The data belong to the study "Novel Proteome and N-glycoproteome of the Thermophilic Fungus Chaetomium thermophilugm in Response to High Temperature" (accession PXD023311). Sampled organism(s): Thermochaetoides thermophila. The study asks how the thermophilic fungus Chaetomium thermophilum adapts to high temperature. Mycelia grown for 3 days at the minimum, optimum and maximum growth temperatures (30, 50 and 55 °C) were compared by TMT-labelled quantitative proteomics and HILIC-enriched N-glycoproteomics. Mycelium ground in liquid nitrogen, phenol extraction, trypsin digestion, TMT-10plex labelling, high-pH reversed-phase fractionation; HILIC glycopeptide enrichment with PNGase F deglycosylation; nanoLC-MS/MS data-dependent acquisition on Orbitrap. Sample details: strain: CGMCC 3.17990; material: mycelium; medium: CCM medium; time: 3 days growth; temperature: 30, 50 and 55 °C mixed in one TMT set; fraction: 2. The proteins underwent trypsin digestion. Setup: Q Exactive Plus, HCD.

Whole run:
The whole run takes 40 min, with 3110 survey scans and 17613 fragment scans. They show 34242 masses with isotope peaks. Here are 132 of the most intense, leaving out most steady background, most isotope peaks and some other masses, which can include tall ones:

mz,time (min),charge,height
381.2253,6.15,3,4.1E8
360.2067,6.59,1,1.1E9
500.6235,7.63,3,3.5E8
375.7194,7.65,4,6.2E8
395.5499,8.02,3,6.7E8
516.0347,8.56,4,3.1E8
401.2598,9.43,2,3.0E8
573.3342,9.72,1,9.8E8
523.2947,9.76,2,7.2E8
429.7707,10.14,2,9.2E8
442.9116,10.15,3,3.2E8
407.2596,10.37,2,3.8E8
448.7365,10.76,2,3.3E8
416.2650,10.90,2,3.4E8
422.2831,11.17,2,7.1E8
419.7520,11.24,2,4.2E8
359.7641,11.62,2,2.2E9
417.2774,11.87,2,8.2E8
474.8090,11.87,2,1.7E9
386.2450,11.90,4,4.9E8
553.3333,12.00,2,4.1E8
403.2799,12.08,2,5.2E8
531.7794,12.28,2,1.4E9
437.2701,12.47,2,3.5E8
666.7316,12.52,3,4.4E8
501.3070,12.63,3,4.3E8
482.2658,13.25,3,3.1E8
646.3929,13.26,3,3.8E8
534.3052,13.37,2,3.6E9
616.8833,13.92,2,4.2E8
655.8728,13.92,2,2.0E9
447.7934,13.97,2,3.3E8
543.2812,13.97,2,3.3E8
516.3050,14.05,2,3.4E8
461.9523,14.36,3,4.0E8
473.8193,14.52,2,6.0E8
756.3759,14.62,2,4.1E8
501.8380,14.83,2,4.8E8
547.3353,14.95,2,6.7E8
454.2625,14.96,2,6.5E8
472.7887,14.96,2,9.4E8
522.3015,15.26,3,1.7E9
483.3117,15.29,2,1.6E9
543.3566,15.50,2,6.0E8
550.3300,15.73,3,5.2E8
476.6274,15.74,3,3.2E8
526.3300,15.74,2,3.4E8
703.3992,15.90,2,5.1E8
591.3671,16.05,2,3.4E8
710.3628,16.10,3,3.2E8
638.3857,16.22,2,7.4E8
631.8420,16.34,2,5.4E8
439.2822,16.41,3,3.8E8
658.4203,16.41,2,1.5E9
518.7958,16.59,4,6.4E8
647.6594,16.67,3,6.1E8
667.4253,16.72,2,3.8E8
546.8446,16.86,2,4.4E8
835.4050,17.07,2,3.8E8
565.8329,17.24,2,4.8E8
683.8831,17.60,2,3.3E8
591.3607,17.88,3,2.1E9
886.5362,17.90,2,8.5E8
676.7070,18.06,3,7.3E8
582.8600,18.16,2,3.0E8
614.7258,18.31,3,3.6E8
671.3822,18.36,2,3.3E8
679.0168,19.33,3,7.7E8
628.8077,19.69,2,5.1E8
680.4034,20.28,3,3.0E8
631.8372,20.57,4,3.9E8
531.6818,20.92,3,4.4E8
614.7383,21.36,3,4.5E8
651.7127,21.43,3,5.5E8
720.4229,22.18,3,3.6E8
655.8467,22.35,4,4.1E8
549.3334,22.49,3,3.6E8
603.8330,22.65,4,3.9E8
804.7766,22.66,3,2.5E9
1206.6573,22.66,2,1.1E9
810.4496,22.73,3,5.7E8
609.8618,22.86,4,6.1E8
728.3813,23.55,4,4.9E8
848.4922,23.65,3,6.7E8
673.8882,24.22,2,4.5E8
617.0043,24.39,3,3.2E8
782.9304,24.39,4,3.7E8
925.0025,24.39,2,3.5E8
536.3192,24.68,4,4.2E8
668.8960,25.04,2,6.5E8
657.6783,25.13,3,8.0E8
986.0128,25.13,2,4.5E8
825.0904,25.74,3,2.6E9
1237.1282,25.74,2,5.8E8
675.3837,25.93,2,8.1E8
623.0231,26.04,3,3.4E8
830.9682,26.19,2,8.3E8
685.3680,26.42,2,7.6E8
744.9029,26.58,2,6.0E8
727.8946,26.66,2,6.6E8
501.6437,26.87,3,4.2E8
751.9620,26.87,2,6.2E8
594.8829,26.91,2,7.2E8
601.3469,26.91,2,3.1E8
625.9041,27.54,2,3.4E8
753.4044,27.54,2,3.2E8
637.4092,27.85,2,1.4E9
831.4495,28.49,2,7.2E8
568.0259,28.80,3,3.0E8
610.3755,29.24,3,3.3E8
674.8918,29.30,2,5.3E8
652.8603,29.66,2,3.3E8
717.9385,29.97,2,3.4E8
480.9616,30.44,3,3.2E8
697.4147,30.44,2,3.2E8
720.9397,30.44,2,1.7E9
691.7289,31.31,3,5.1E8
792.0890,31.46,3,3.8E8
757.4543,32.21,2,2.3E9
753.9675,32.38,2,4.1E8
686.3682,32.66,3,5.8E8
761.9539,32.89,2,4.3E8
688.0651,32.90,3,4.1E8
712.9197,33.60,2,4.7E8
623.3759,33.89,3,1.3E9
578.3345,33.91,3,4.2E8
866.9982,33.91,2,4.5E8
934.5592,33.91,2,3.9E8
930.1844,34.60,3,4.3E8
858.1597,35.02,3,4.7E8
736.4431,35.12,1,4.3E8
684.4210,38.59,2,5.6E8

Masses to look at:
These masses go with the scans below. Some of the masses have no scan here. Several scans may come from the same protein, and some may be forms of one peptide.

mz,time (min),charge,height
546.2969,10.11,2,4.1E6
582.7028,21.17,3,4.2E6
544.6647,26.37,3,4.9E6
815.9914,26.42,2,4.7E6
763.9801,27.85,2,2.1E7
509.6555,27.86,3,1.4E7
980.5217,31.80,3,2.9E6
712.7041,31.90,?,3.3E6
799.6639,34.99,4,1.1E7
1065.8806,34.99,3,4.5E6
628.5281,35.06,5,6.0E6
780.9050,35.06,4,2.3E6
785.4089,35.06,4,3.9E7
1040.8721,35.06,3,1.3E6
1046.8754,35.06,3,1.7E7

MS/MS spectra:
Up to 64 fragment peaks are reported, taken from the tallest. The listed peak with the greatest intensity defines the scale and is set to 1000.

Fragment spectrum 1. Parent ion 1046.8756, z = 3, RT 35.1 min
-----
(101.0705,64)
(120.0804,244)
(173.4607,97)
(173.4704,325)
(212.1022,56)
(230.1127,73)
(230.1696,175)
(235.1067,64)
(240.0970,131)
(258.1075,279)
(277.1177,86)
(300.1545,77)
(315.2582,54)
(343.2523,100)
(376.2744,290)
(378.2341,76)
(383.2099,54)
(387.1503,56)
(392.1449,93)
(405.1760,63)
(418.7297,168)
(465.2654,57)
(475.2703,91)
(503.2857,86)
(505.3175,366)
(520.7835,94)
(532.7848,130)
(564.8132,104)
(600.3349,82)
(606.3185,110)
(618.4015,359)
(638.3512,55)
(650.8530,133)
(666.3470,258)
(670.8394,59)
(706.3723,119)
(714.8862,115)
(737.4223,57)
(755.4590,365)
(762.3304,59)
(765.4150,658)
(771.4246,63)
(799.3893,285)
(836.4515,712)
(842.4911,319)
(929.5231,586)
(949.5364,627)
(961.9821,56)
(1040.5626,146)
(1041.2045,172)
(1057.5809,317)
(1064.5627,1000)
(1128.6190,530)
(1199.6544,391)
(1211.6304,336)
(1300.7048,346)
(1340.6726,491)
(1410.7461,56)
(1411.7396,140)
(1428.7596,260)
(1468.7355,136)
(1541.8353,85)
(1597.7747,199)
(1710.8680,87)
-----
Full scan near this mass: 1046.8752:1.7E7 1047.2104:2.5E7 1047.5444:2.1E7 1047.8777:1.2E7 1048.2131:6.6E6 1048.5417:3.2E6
Proposed sequence: [TMT6plex]-LC[Carbamidomethyl]YVALDFEQEIQTAAQSSHLEK[TMT6plex]
Confidence: near certain
Other possibilities: none
From: Actin (CTHT_0062070, G0SE15, Chaetomium thermophilum)
Assigned peaks: y1 at 376.2744 | y2 at 505.3175 | y3 at 618.4015 | y4 at 755.4590 | y4++ at 378.2341 | y5 at 842.4911 | y6 at 929.5231 | y6++ at 465.2654 | y7 at 1057.5809 | y8 at 1128.6190 | y8++ at 564.8132 | y9 at 1199.6544 | y9++ at 600.3349 | y10 at 1300.7048 | y10++ at 650.8530 | y11 at 1428.7596 | y11++ at 714.8862 | y12 at 1541.8353 | y12++ at 771.4246 | b1 at 343.2523 | b2 at 503.2857 | b3 at 666.3470 | b4 at 765.4150 | b5 at 836.4515 | b6 at 949.5364 | b7 at 1064.5627 | b8 at 1211.6304 | b9 at 1340.6726 | b10 at 1468.7355 | b11 at 1597.7747 | b12 at 1710.8680 | y7-NH3 at 1040.5626 | y7-NH3++ at 520.7835 | y11-H2O at 1410.7461 | y11-NH3 at 1411.7396 | y11-NH3++ at 706.3723 | a1 at 315.2582 | a3 at 638.3512 | a4 at 737.4223 | parent-NH3+++ at 1041.2045 | internal QT-H2O at 212.1022 | internal QT at 230.1127 | internal EQ-H2O at 240.0970 | internal EQ at 258.1075 | internal FE at 277.1177 | internal ALD at 300.1545 | internal EQE at 387.1503 | internal DFE at 392.1449 | internal FEQ at 405.1760 | imm. Q at 101.0705 | imm. F at 120.0804 | cleaved tag at 230.1696

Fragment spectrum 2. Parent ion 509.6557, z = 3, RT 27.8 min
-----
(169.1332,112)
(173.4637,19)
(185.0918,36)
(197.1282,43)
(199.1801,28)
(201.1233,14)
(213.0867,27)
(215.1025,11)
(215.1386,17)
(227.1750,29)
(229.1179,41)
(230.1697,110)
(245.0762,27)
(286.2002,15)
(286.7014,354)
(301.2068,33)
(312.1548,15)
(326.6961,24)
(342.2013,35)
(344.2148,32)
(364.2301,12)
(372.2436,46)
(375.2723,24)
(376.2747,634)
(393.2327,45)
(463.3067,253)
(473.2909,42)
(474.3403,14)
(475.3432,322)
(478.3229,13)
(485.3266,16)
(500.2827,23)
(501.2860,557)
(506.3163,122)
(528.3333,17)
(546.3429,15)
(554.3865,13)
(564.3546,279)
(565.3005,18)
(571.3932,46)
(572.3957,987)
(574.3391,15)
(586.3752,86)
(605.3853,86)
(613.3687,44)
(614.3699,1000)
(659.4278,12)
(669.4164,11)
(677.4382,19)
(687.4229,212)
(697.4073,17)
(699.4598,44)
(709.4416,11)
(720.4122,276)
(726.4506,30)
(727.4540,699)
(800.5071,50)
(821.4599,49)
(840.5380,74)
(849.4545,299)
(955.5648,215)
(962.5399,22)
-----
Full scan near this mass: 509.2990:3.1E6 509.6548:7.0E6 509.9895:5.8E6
Proposed sequence: [TMT6plex]-AAEILLDPVK[TMT6plex]
Confidence: near certain
Other possibilities: none
From: Putative ribosome associated protein (CTHT_0006310, G0RYD6, Chaetomium thermophilum)
Assigned peaks: y1 at 376.2747 | y2 at 475.3432 | y3 at 572.3957 | y3++ at 286.7014 | y4 at 687.4229 | y4++ at 344.2148 | y5 at 800.5071 | b1 at 301.2068 | b2 at 372.2436 | b3 at 501.2860 | b4 at 614.3699 | b5 at 727.4540 | b6 at 840.5380 | b7 at 955.5648 | y3-H2O at 554.3865 | y4-H2O at 669.4164 | b5-H2O at 709.4416 | a3 at 473.2909 | a4 at 586.3752 | a5 at 699.4598 | internal PV-CO at 169.1332 | internal DP-CO at 185.0918 | internal PV at 197.1282 | internal IL-CO at 199.1801 | internal LD-CO at 201.1233 | internal DP at 213.0867 | internal IL at 227.1750 | internal LD at 229.1179 | internal DPV at 312.1548 | internal LLD at 342.2013 | cleaved tag at 230.1697
Probable second peptide in the scan: [TMT6plex]-YIVDELTSK[TMT6plex], charge 3, m/z 509.30; its peaks: y2 at 463.3067 | b2 at 506.3163 | y3 at 564.3546 | b3 at 605.3853 | y4 at 677.4382 | b4 at 720.4122 | b5 at 849.4545 | b6 at 962.5399

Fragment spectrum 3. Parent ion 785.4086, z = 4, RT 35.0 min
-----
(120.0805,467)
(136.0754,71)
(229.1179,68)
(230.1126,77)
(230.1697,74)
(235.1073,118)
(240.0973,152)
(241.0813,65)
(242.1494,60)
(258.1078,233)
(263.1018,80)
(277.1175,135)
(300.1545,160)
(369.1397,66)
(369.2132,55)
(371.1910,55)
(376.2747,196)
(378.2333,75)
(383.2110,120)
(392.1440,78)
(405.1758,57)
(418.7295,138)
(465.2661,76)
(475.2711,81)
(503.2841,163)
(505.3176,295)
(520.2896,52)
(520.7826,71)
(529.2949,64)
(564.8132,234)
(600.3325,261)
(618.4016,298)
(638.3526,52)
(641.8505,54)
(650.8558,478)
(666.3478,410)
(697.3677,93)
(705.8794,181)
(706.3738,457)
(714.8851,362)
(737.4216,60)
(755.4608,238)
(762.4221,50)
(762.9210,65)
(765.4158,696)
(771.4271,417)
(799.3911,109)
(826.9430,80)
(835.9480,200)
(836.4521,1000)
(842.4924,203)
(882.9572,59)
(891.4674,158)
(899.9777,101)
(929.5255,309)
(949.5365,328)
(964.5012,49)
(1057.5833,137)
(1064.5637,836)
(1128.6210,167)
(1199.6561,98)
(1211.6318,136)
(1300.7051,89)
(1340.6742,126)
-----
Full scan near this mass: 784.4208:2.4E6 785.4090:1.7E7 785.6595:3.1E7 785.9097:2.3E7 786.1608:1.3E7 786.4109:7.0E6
The same neutral mass as scan 1, in a different charge state and at about the same time. Recurring here: scan 1's y8, y8++, y9, y9++, y10, y10++, y11++ and y12++.
Proposed sequence: [TMT6plex]-LC[Carbamidomethyl]YVALDFEQEIQTAAQSSHLEK[TMT6plex]
Confidence: near certain
Other possibilities: none
From: Actin (CTHT_0062070, G0SE15, Chaetomium thermophilum)
Assigned peaks: y1 at 376.2747 | y2 at 505.3176 | y3 at 618.4016 | y4 at 755.4608 | y4++ at 378.2333 | y5 at 842.4924 | y6 at 929.5255 | y6++ at 465.2661 | y7 at 1057.5833 | y7++ at 529.2949 | y8 at 1128.6210 | y8++ at 564.8132 | y9 at 1199.6561 | y9++ at 600.3325 | y10 at 1300.7051 | y10++ at 650.8558 | y11++ at 714.8851 | y12++ at 771.4271 | y13++ at 835.9480 | y14++ at 899.9777 | y15++ at 964.5012 | b2 at 503.2841 | b3 at 666.3478 | b4 at 765.4158 | b5 at 836.4521 | b6 at 949.5365 | b7 at 1064.5637 | b8 at 1211.6318 | b9 at 1340.6742 | y7-H2O++ at 520.2896 | y7-NH3++ at 520.7826 | y10-H2O++ at 641.8505 | y11-H2O++ at 705.8794 | y11-NH3++ at 706.3738 | y12-H2O++ at 762.4221 | y12-NH3++ at 762.9210 | y13-H2O++ at 826.9430 | y14-NH3++ at 891.4674 | a3 at 638.3526 | a4 at 737.4216 | internal LD at 229.1179 | internal QT at 230.1126 | internal DF-CO at 235.1073 | internal EQ-H2O at 240.0973 | internal IQ at 242.1494 | internal EQ at 258.1078 | internal DF at 263.1018 | internal FE at 277.1175 | internal ALD at 300.1545 | internal QEI at 371.1910 | internal DFE at 392.1440 | internal FEQ at 405.1758 | imm. F at 120.0805 | imm. Y at 136.0754 | cleaved tag at 230.1697

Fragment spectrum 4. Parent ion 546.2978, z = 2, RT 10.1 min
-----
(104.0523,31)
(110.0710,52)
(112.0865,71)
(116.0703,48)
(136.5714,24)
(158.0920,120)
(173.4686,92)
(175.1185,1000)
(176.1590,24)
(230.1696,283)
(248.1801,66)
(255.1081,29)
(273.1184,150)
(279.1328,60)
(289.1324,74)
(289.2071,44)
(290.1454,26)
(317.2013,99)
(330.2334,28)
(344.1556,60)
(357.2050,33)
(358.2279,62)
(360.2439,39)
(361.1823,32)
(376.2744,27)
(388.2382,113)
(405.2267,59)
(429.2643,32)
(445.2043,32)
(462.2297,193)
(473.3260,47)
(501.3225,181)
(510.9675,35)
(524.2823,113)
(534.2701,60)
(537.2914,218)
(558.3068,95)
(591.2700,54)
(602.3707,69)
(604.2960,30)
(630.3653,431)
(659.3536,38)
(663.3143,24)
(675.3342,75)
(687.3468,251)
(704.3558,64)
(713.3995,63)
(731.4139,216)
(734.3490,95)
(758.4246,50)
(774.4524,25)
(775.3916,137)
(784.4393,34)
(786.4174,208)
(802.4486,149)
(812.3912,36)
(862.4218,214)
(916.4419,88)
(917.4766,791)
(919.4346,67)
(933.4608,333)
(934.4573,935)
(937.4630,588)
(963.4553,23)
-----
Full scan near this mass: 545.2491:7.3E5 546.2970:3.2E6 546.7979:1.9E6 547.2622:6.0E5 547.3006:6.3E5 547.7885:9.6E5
Proposed sequence: [TMT6plex]-SALETADR
Confidence: near certain
Other possibilities: none
From: Uncharacterized protein (CTHT_0056970, G0SCE9, Chaetomium thermophilum)
Assigned peaks: y1 at 175.1185 | y2 at 290.1454 | y3 at 361.1823 | y4 at 462.2297 | y5 at 591.2700 | y6 at 704.3558 | y7 at 775.3916 | b1 at 317.2013 | b2 at 388.2382 | b3 at 501.3225 | b4 at 630.3653 | b5 at 731.4139 | b6 at 802.4486 | b7 at 917.4766 | y1-NH3 at 158.0920 | y2-NH3 at 273.1184 | y3-NH3 at 344.1556 | y4-NH3 at 445.2043 | b5-H2O at 713.3995 | b6-H2O at 784.4393 | a1 at 289.2071 | a2 at 360.2439 | a3 at 473.3260 | a4 at 602.3707 | a6 at 774.4524 | parent-H2O++ at 537.2914 | imm. R-NH3 at 112.0865 | cleaved tag at 230.1696

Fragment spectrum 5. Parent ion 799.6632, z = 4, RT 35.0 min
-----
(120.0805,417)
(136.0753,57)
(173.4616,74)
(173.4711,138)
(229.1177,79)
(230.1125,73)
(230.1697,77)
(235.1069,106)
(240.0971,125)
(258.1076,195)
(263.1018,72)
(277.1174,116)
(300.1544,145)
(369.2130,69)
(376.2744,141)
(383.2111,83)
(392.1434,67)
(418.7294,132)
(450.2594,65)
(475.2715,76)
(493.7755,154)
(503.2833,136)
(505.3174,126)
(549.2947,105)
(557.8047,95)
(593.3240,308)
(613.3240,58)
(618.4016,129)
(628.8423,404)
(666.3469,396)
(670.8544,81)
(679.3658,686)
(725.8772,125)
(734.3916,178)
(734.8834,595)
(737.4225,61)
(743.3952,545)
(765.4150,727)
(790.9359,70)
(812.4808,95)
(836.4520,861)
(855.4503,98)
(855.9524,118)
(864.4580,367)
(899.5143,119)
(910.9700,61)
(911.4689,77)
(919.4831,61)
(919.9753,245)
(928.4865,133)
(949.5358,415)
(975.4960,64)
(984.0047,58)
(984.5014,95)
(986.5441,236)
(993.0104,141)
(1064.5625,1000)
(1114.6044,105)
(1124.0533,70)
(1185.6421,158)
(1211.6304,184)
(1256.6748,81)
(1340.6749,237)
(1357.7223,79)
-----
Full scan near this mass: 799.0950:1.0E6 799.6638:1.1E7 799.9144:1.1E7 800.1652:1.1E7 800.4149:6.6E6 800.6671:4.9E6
Compared with scan 3, this peptide measures about 57.02 Da heavier. The peaks in common include scan 3's b5, b6, b7, b8, b9, y1, y2 and y3. Shifted by that mass, divided by the ion's charge: scan 3's y4 to 812.4808, y5 to 899.5143, y6 to 986.5441, y6++ to 493.7755, y7 to 1114.6044.
Proposed sequence: [TMT6plex]-LC[Carbamidomethyl]YVALDFEQEIQTAAQSSH[Carbamidomethyl]LEK[TMT6plex]
Confidence: very likely
Other possibilities: none
From: Actin (CTHT_0062070, G0SE15, Chaetomium thermophilum)
Assigned peaks: y1 at 376.2744 | y2 at 505.3174 | y3 at 618.4016 | y4 at 812.4808 | y5 at 899.5143 | y5++ at 450.2594 | y6 at 986.5441 | y6++ at 493.7755 | y7 at 1114.6044 | y7++ at 557.8047 | y8 at 1185.6421 | y8++ at 593.3240 | y9 at 1256.6748 | y9++ at 628.8423 | y10 at 1357.7223 | y10++ at 679.3658 | y11++ at 743.3952 | y13++ at 864.4580 | y14++ at 928.4865 | y15++ at 993.0104 | y17++ at 1124.0533 | b2 at 503.2833 | b3 at 666.3469 | b4 at 765.4150 | b5 at 836.4520 | b6 at 949.5358 | b7 at 1064.5625 | b8 at 1211.6304 | b9 at 1340.6749 | y7-NH3++ at 549.2947 | y10-NH3++ at 670.8544 | y11-H2O++ at 734.3916 | y11-NH3++ at 734.8834 | y12-H2O++ at 790.9359 | y13-H2O++ at 855.4503 | y13-NH3++ at 855.9524 | y14-H2O++ at 919.4831 | y14-NH3++ at 919.9753 | y15-H2O++ at 984.0047 | y15-NH3++ at 984.5014 | a4 at 737.4225 | internal LD at 229.1177 | internal QT at 230.1125 | internal DF-CO at 235.1069 | internal EQ-H2O at 240.0971 | internal EQ at 258.1076 | internal DF at 263.1018 | internal FE at 277.1174 | internal ALD at 300.1544 | internal DFE at 392.1434 | imm. F at 120.0805 | imm. Y at 136.0753 | cleaved tag at 230.1697

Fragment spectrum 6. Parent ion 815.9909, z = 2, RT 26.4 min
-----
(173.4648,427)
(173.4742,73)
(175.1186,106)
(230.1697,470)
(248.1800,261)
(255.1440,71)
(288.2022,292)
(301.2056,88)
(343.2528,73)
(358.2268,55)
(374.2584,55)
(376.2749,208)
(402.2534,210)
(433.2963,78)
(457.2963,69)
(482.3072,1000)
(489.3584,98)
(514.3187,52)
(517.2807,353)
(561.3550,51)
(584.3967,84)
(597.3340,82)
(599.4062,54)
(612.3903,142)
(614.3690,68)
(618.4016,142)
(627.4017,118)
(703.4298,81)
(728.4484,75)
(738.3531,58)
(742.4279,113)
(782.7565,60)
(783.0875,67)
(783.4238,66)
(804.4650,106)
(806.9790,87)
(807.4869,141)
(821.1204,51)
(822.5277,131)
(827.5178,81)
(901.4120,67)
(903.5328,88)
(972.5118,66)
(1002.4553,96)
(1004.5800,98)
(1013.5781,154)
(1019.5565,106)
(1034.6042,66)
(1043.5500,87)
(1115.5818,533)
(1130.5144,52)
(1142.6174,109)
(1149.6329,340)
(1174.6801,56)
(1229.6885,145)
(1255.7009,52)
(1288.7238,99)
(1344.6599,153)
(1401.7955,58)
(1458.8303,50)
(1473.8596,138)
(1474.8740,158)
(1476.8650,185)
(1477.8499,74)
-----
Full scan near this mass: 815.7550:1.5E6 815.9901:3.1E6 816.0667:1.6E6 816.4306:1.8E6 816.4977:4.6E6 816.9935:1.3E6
Proposed sequence: [TMT6plex]-LNGLTVADEIK[TMT6plex]
Confidence: near certain
Other possibilities: none
From: Putative ribosome associated protein (CTHT_0006310, G0RYD6, Chaetomium thermophilum)
Assigned peaks: y1 at 376.2749 | y2 at 489.3584 | y3 at 618.4016 | y5 at 804.4650 | y6 at 903.5328 | y7 at 1004.5800 | y9 at 1174.6801 | y10 at 1288.7238 | b1 at 343.2528 | b2 at 457.2963 | b3 at 514.3187 | b4 at 627.4017 | b5 at 728.4484 | b6 at 827.5178 | b8 at 1013.5781 | b9 at 1142.6174 | b10 at 1255.7009 | a4 at 599.4062 | parent-H2O++ at 806.9790 | cleaved tag at 230.1697 | parent-H2O++ 13C at 807.4869
Probable second peptide in the scan: [TMT6plex]-ATPLPIPDDPLPR, charge 2, m/z 815.97; its peaks: y1 at 175.1186 | b2 at 402.2534 | y4 at 482.3072 | y5 at 597.3340 | b4 at 612.3903 | b6 at 822.5277 | y9 at 1019.5565 | b8 at 1034.6042 | b9 at 1149.6329 | y11 at 1229.6885

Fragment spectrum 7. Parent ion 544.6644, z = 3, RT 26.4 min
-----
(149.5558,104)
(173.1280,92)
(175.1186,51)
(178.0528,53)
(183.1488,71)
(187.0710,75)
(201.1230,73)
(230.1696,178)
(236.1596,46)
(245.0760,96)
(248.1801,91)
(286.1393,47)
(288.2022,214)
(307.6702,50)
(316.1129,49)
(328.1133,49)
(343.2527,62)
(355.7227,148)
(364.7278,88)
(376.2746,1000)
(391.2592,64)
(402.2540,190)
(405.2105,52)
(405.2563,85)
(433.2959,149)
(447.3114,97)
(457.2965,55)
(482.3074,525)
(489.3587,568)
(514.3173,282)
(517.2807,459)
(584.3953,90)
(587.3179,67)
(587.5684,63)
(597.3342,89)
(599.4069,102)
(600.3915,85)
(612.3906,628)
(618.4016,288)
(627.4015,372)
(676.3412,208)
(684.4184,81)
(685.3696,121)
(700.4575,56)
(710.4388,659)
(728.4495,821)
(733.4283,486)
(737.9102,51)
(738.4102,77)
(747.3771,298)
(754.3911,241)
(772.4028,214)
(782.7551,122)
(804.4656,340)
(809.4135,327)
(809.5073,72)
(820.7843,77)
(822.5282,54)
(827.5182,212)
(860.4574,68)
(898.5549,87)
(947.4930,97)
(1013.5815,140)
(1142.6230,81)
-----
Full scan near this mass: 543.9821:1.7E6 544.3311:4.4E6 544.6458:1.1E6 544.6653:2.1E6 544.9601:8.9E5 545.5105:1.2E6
Proposed sequence: [TMT6plex]-LNGLTVADEIK[TMT6plex] picked at isotope +1
Confidence: near certain
Other possibilities: none
From: Putative ribosome associated protein (CTHT_0006310, G0RYD6, Chaetomium thermophilum)
Assigned peaks: y1 at 376.2746 | y2 at 489.3587 | y3 at 618.4016 | y4 at 733.4283 | y5 at 804.4656 | b1 at 343.2527 | b2 at 457.2965 | b3 at 514.3173 | b4 at 627.4015 | b5 at 728.4495 | b6 at 827.5182 | b7 at 898.5549 | b8 at 1013.5815 | b9 at 1142.6230 | y3-H2O at 600.3915 | b5-H2O at 710.4388 | b6-H2O at 809.5073 | a4 at 599.4069 | a5 at 700.4575 | internal TV-CO at 173.1280 | internal AD at 187.0710 | internal TV at 201.1230 | internal DE at 245.0760 | internal VAD at 286.1393 | internal ADE at 316.1129 | cleaved tag at 230.1696

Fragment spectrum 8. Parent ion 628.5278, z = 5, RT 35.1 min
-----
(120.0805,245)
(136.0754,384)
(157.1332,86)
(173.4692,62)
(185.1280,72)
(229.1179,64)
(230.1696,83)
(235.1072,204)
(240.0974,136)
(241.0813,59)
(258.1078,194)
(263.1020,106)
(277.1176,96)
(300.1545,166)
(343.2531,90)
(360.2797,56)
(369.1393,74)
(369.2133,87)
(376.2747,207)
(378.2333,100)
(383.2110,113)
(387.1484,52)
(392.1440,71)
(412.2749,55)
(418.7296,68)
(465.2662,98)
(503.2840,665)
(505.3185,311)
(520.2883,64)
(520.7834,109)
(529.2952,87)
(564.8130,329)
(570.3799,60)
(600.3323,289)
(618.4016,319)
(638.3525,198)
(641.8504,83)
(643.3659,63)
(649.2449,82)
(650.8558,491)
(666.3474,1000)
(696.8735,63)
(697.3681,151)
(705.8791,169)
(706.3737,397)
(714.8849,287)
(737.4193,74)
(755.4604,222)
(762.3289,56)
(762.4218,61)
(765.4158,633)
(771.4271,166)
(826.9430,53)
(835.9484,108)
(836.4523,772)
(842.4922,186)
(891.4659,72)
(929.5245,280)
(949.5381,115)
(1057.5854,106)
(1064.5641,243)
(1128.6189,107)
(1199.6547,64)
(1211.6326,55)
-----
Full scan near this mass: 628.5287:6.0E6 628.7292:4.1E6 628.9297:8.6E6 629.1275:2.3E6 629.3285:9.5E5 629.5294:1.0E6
Same neutral mass as scan 1, at another charge and at about the same time. Recurring here: scan 1's y7, y8, y8++, y9, y9++, y10++, y11++ and y12++.
Proposed sequence: [TMT6plex]-LC[Carbamidomethyl]YVALDFEQEIQTAAQSSHLEK[TMT6plex]
Confidence: near certain
Other possibilities: none
From: Actin (CTHT_0062070, G0SE15, Chaetomium thermophilum)
Assigned peaks: y1 at 376.2747 | y2 at 505.3185 | y3 at 618.4016 | y4 at 755.4604 | y4++ at 378.2333 | y5 at 842.4922 | y6 at 929.5245 | y6++ at 465.2662 | y7 at 1057.5854 | y7++ at 529.2952 | y8 at 1128.6189 | y8++ at 564.8130 | y9 at 1199.6547 | y9++ at 600.3323 | y10++ at 650.8558 | y11++ at 714.8849 | y12++ at 771.4271 | y13++ at 835.9484 | b1 at 343.2531 | b2 at 503.2840 | b3 at 666.3474 | b4 at 765.4158 | b5 at 836.4523 | b6 at 949.5381 | b7 at 1064.5641 | b8 at 1211.6326 | y7-H2O++ at 520.2883 | y7-NH3++ at 520.7834 | y10-H2O++ at 641.8504 | y11-H2O++ at 705.8791 | y11-NH3++ at 706.3737 | y12-H2O++ at 762.4218 | y13-H2O++ at 826.9430 | y14-NH3++ at 891.4659 | a3 at 638.3525 | a4 at 737.4193 | internal AL-CO at 157.1332 | internal AL at 185.1280 | internal LD at 229.1179 | internal DF-CO at 235.1072 | internal EQ-H2O at 240.0974 | internal EQ at 258.1078 | internal DF at 263.1020 | internal FE at 277.1176 | internal ALD at 300.1545 | internal EQE-H2O at 369.1393 | internal EQE at 387.1484 | internal DFE at 392.1440 | imm. F at 120.0805 | imm. Y at 136.0754 | cleaved tag at 230.1696

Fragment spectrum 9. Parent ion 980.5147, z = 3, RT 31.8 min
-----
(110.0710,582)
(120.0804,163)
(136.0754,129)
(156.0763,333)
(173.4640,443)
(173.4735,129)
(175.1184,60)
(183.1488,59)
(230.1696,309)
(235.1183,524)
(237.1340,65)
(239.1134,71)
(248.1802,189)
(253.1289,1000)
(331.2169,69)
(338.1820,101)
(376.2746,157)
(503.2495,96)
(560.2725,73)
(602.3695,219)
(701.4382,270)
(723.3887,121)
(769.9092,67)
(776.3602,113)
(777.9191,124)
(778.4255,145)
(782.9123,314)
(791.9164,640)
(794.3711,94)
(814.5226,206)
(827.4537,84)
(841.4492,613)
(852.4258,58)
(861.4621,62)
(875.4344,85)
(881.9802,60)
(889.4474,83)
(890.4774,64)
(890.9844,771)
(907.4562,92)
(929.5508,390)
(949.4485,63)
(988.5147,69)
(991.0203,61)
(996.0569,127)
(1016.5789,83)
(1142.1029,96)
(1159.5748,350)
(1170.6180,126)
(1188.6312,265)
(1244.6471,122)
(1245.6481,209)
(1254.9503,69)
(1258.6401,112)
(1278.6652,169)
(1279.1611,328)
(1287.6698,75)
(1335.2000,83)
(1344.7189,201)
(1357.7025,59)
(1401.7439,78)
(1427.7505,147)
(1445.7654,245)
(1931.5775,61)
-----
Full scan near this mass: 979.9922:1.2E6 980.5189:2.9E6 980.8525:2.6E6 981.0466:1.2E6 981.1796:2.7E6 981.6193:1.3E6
Proposed sequence: [TMT6plex]-TTGIVLDSGDGVTHVVPIYEGFSLPH
Confidence: near certain
Other possibilities: none
From: Actin (CTHT_0062070, G0SE15, Chaetomium thermophilum)
Assigned peaks: y1 at 156.0763 | y2 at 253.1289 | y10 at 1159.5748 | y11 at 1258.6401 | y12 at 1357.7025 | b1 at 331.2169 | b4 at 602.3695 | b5 at 701.4382 | b6 at 814.5226 | b7 at 929.5508 | b8 at 1016.5789 | b10 at 1188.6312 | b11 at 1245.6481 | b12 at 1344.7189 | b13 at 1445.7654 | b14++ at 791.9164 | b15++ at 841.4492 | b16++ at 890.9844 | b18++ at 996.0569 | b20++ at 1142.1029 | b21++ at 1170.6180 | b23++ at 1287.6698 | y2-H2O at 235.1183 | b13-H2O at 1427.7505 | b14-H2O++ at 782.9123 | b16-H2O++ at 881.9802 | b23-H2O++ at 1278.6652 | b24-H2O++ at 1335.2000 | internal HV at 237.1340 | internal TH at 239.1134 | internal VTH at 338.1820 | internal PIYE at 503.2495 | internal PIYEG at 560.2725 | imm. H at 110.0710 | imm. F at 120.0804 | imm. Y at 136.0754 | cleaved tag at 230.1696 | b23-H2O++ 13C at 1279.1611

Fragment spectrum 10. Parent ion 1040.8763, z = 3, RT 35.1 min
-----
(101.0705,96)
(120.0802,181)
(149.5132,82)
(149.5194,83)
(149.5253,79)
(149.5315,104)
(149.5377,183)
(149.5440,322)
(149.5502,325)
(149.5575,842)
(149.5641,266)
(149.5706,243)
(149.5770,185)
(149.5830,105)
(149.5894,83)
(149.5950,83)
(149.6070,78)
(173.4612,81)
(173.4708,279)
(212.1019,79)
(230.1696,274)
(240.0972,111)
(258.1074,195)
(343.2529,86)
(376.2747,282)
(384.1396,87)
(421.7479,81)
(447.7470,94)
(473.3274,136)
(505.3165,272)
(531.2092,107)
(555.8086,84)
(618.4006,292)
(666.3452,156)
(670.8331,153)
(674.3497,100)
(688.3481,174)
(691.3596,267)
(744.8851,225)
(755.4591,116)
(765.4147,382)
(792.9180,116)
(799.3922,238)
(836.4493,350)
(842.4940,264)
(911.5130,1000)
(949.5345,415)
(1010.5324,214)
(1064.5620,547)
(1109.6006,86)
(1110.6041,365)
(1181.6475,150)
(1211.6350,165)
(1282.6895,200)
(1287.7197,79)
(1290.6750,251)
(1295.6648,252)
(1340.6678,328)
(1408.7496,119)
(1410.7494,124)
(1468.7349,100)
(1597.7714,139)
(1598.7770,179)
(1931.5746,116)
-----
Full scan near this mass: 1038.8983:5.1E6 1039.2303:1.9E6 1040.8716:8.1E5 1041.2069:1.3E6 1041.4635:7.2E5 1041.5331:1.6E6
Against scan 8, the neutral mass is about 18.00 Da lighter. Shared peaks include scan 8's b6, b7, b8, y1, y2, y3, y4 and y5. Shifted by that mass, divided by the ion's charge: scan 8's y6 to 911.5130, y8 to 1110.6041, y8++ to 555.8086, y9 to 1181.6475.
Proposed sequence: [TMT6plex]-LC[Carbamidomethyl]YVALDFEQEIQTAAQS[Dehydrated]SHLEK[TMT6plex]
Confidence: very likely
Other possibilities: none
From: Actin (CTHT_0062070, G0SE15, Chaetomium thermophilum)
Assigned peaks: y1 at 376.2747 | y2 at 505.3165 | y3 at 618.4006 | y4 at 755.4591 | y5 at 842.4940 | y5++ at 421.7479 | y6 at 911.5130 | y8 at 1110.6041 | y8++ at 555.8086 | y9 at 1181.6475 | y10 at 1282.6895 | y11 at 1410.7494 | b1 at 343.2529 | b3 at 666.3452 | b4 at 765.4147 | b5 at 836.4493 | b6 at 949.5345 | b7 at 1064.5620 | b8 at 1211.6350 | b9 at 1340.6678 | b10 at 1468.7349 | b11 at 1597.7714 | y6-NH3++ at 447.7470 | internal EQ-H2O at 240.0972 | internal EQ at 258.1074 | imm. Q at 101.0705 | imm. F at 120.0802 | cleaved tag at 230.1696 | b11 13C at 1598.7770

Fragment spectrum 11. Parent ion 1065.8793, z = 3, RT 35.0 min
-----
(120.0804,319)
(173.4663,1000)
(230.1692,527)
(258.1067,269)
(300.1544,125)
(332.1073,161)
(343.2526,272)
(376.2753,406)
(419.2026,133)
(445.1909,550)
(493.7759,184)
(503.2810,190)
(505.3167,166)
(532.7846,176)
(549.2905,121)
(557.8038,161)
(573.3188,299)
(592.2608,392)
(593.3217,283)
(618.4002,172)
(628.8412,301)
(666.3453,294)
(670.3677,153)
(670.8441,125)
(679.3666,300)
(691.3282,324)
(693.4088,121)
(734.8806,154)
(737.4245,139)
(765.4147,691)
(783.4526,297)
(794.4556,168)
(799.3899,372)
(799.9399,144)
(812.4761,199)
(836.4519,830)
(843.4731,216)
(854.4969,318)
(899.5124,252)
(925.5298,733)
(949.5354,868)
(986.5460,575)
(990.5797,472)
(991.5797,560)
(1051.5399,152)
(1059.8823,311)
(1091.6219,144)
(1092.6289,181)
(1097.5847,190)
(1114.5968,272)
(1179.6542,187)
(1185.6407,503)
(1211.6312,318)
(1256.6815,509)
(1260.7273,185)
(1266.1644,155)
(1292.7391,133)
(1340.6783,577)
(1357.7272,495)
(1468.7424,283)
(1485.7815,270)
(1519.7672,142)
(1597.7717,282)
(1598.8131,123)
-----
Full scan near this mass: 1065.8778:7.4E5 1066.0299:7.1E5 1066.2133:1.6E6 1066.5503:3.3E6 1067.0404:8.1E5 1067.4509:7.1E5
The same neutral mass as scan 5, at another charge and at about the same time. Shared peaks include scan 5's y7, y7++, y8, y8++, y9, y9++, y10 and y10++.
Proposed sequence: [TMT6plex]-LC[Carbamidomethyl]YVALDFEQEIQTAAQSSH[Carbamidomethyl]LEK[TMT6plex]
Confidence: very likely
Other possibilities: none
From: Actin (CTHT_0062070, G0SE15, Chaetomium thermophilum)
Assigned peaks: y1 at 376.2753 | y2 at 505.3167 | y3 at 618.4002 | y4 at 812.4761 | y5 at 899.5124 | y6 at 986.5460 | y6++ at 493.7759 | y7 at 1114.5968 | y7++ at 557.8038 | y8 at 1185.6407 | y8++ at 593.3217 | y9 at 1256.6815 | y9++ at 628.8412 | y10 at 1357.7272 | y10++ at 679.3666 | y11 at 1485.7815 | y12++ at 799.9399 | b1 at 343.2526 | b2 at 503.2810 | b3 at 666.3453 | b4 at 765.4147 | b5 at 836.4519 | b6 at 949.5354 | b8 at 1211.6312 | b9 at 1340.6783 | b10 at 1468.7424 | b11 at 1597.7717 | y7-NH3 at 1097.5847 | y7-NH3++ at 549.2905 | y10-H2O++ at 670.3677 | y11-NH3++ at 734.8806 | a4 at 737.4245 | parent-H2O+++ at 1059.8823 | internal EQ at 258.1067 | internal ALD at 300.1544 | imm. F at 120.0804 | cleaved tag at 230.1692

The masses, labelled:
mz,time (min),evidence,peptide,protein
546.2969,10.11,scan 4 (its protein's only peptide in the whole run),[TMT6plex]-SALETADR,Uncharacterized protein (G0SCE9) (rests on one peptide)
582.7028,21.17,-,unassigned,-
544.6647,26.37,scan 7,[TMT6plex]-LNGLTVADEIK[TMT6plex] picked at isotope +1,Putative ribosome associated protein (G0RYD6)
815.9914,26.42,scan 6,[TMT6plex]-LNGLTVADEIK[TMT6plex],Putative ribosome associated protein (G0RYD6)
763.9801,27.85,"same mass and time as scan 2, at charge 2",[TMT6plex]-AAEILLDPVK[TMT6plex],Putative ribosome associated protein (G0RYD6)
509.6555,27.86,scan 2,[TMT6plex]-AAEILLDPVK[TMT6plex],Putative ribosome associated protein (G0RYD6)
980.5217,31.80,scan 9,[TMT6plex]-TTGIVLDSGDGVTHVVPIYEGFSLPH,Actin (G0SE15)
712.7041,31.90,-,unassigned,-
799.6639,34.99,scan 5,[TMT6plex]-LC[Carbamidomethyl]YVALDFEQEIQTAAQSSH[Carbamidomethyl]LEK[TMT6plex],Actin (G0SE15)
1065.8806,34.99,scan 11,[TMT6plex]-LC[Carbamidomethyl]YVALDFEQEIQTAAQSSH[Carbamidomethyl]LEK[TMT6plex],Actin (G0SE15)
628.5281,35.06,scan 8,[TMT6plex]-LC[Carbamidomethyl]YVALDFEQEIQTAAQSSHLEK[TMT6plex],Actin (G0SE15)
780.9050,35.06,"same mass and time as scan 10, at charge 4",[TMT6plex]-LC[Carbamidomethyl]YVALDFEQEIQTAAQS[Dehydrated]SHLEK[TMT6plex],Actin (G0SE15)
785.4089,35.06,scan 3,[TMT6plex]-LC[Carbamidomethyl]YVALDFEQEIQTAAQSSHLEK[TMT6plex],Actin (G0SE15)
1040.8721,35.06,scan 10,[TMT6plex]-LC[Carbamidomethyl]YVALDFEQEIQTAAQS[Dehydrated]SHLEK[TMT6plex],Actin (G0SE15)
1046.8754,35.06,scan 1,[TMT6plex]-LC[Carbamidomethyl]YVALDFEQEIQTAAQSSHLEK[TMT6plex],Actin (G0SE15)

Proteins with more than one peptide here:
- Scans 1, 3, 5, 8, 9, 10 and 11: 2 peptides of Actin (CTHT_0062070, G0SE15, Chaetomium thermophilum). These scans cover residues 148-173 and 216-238 of its 375 residues.
- Scans 2, 6 and 7: 2 peptides of Putative ribosome associated protein (CTHT_0006310, G0RYD6, Chaetomium thermophilum). These scans cover residues 155-164 and 410-420 of its 446 residues.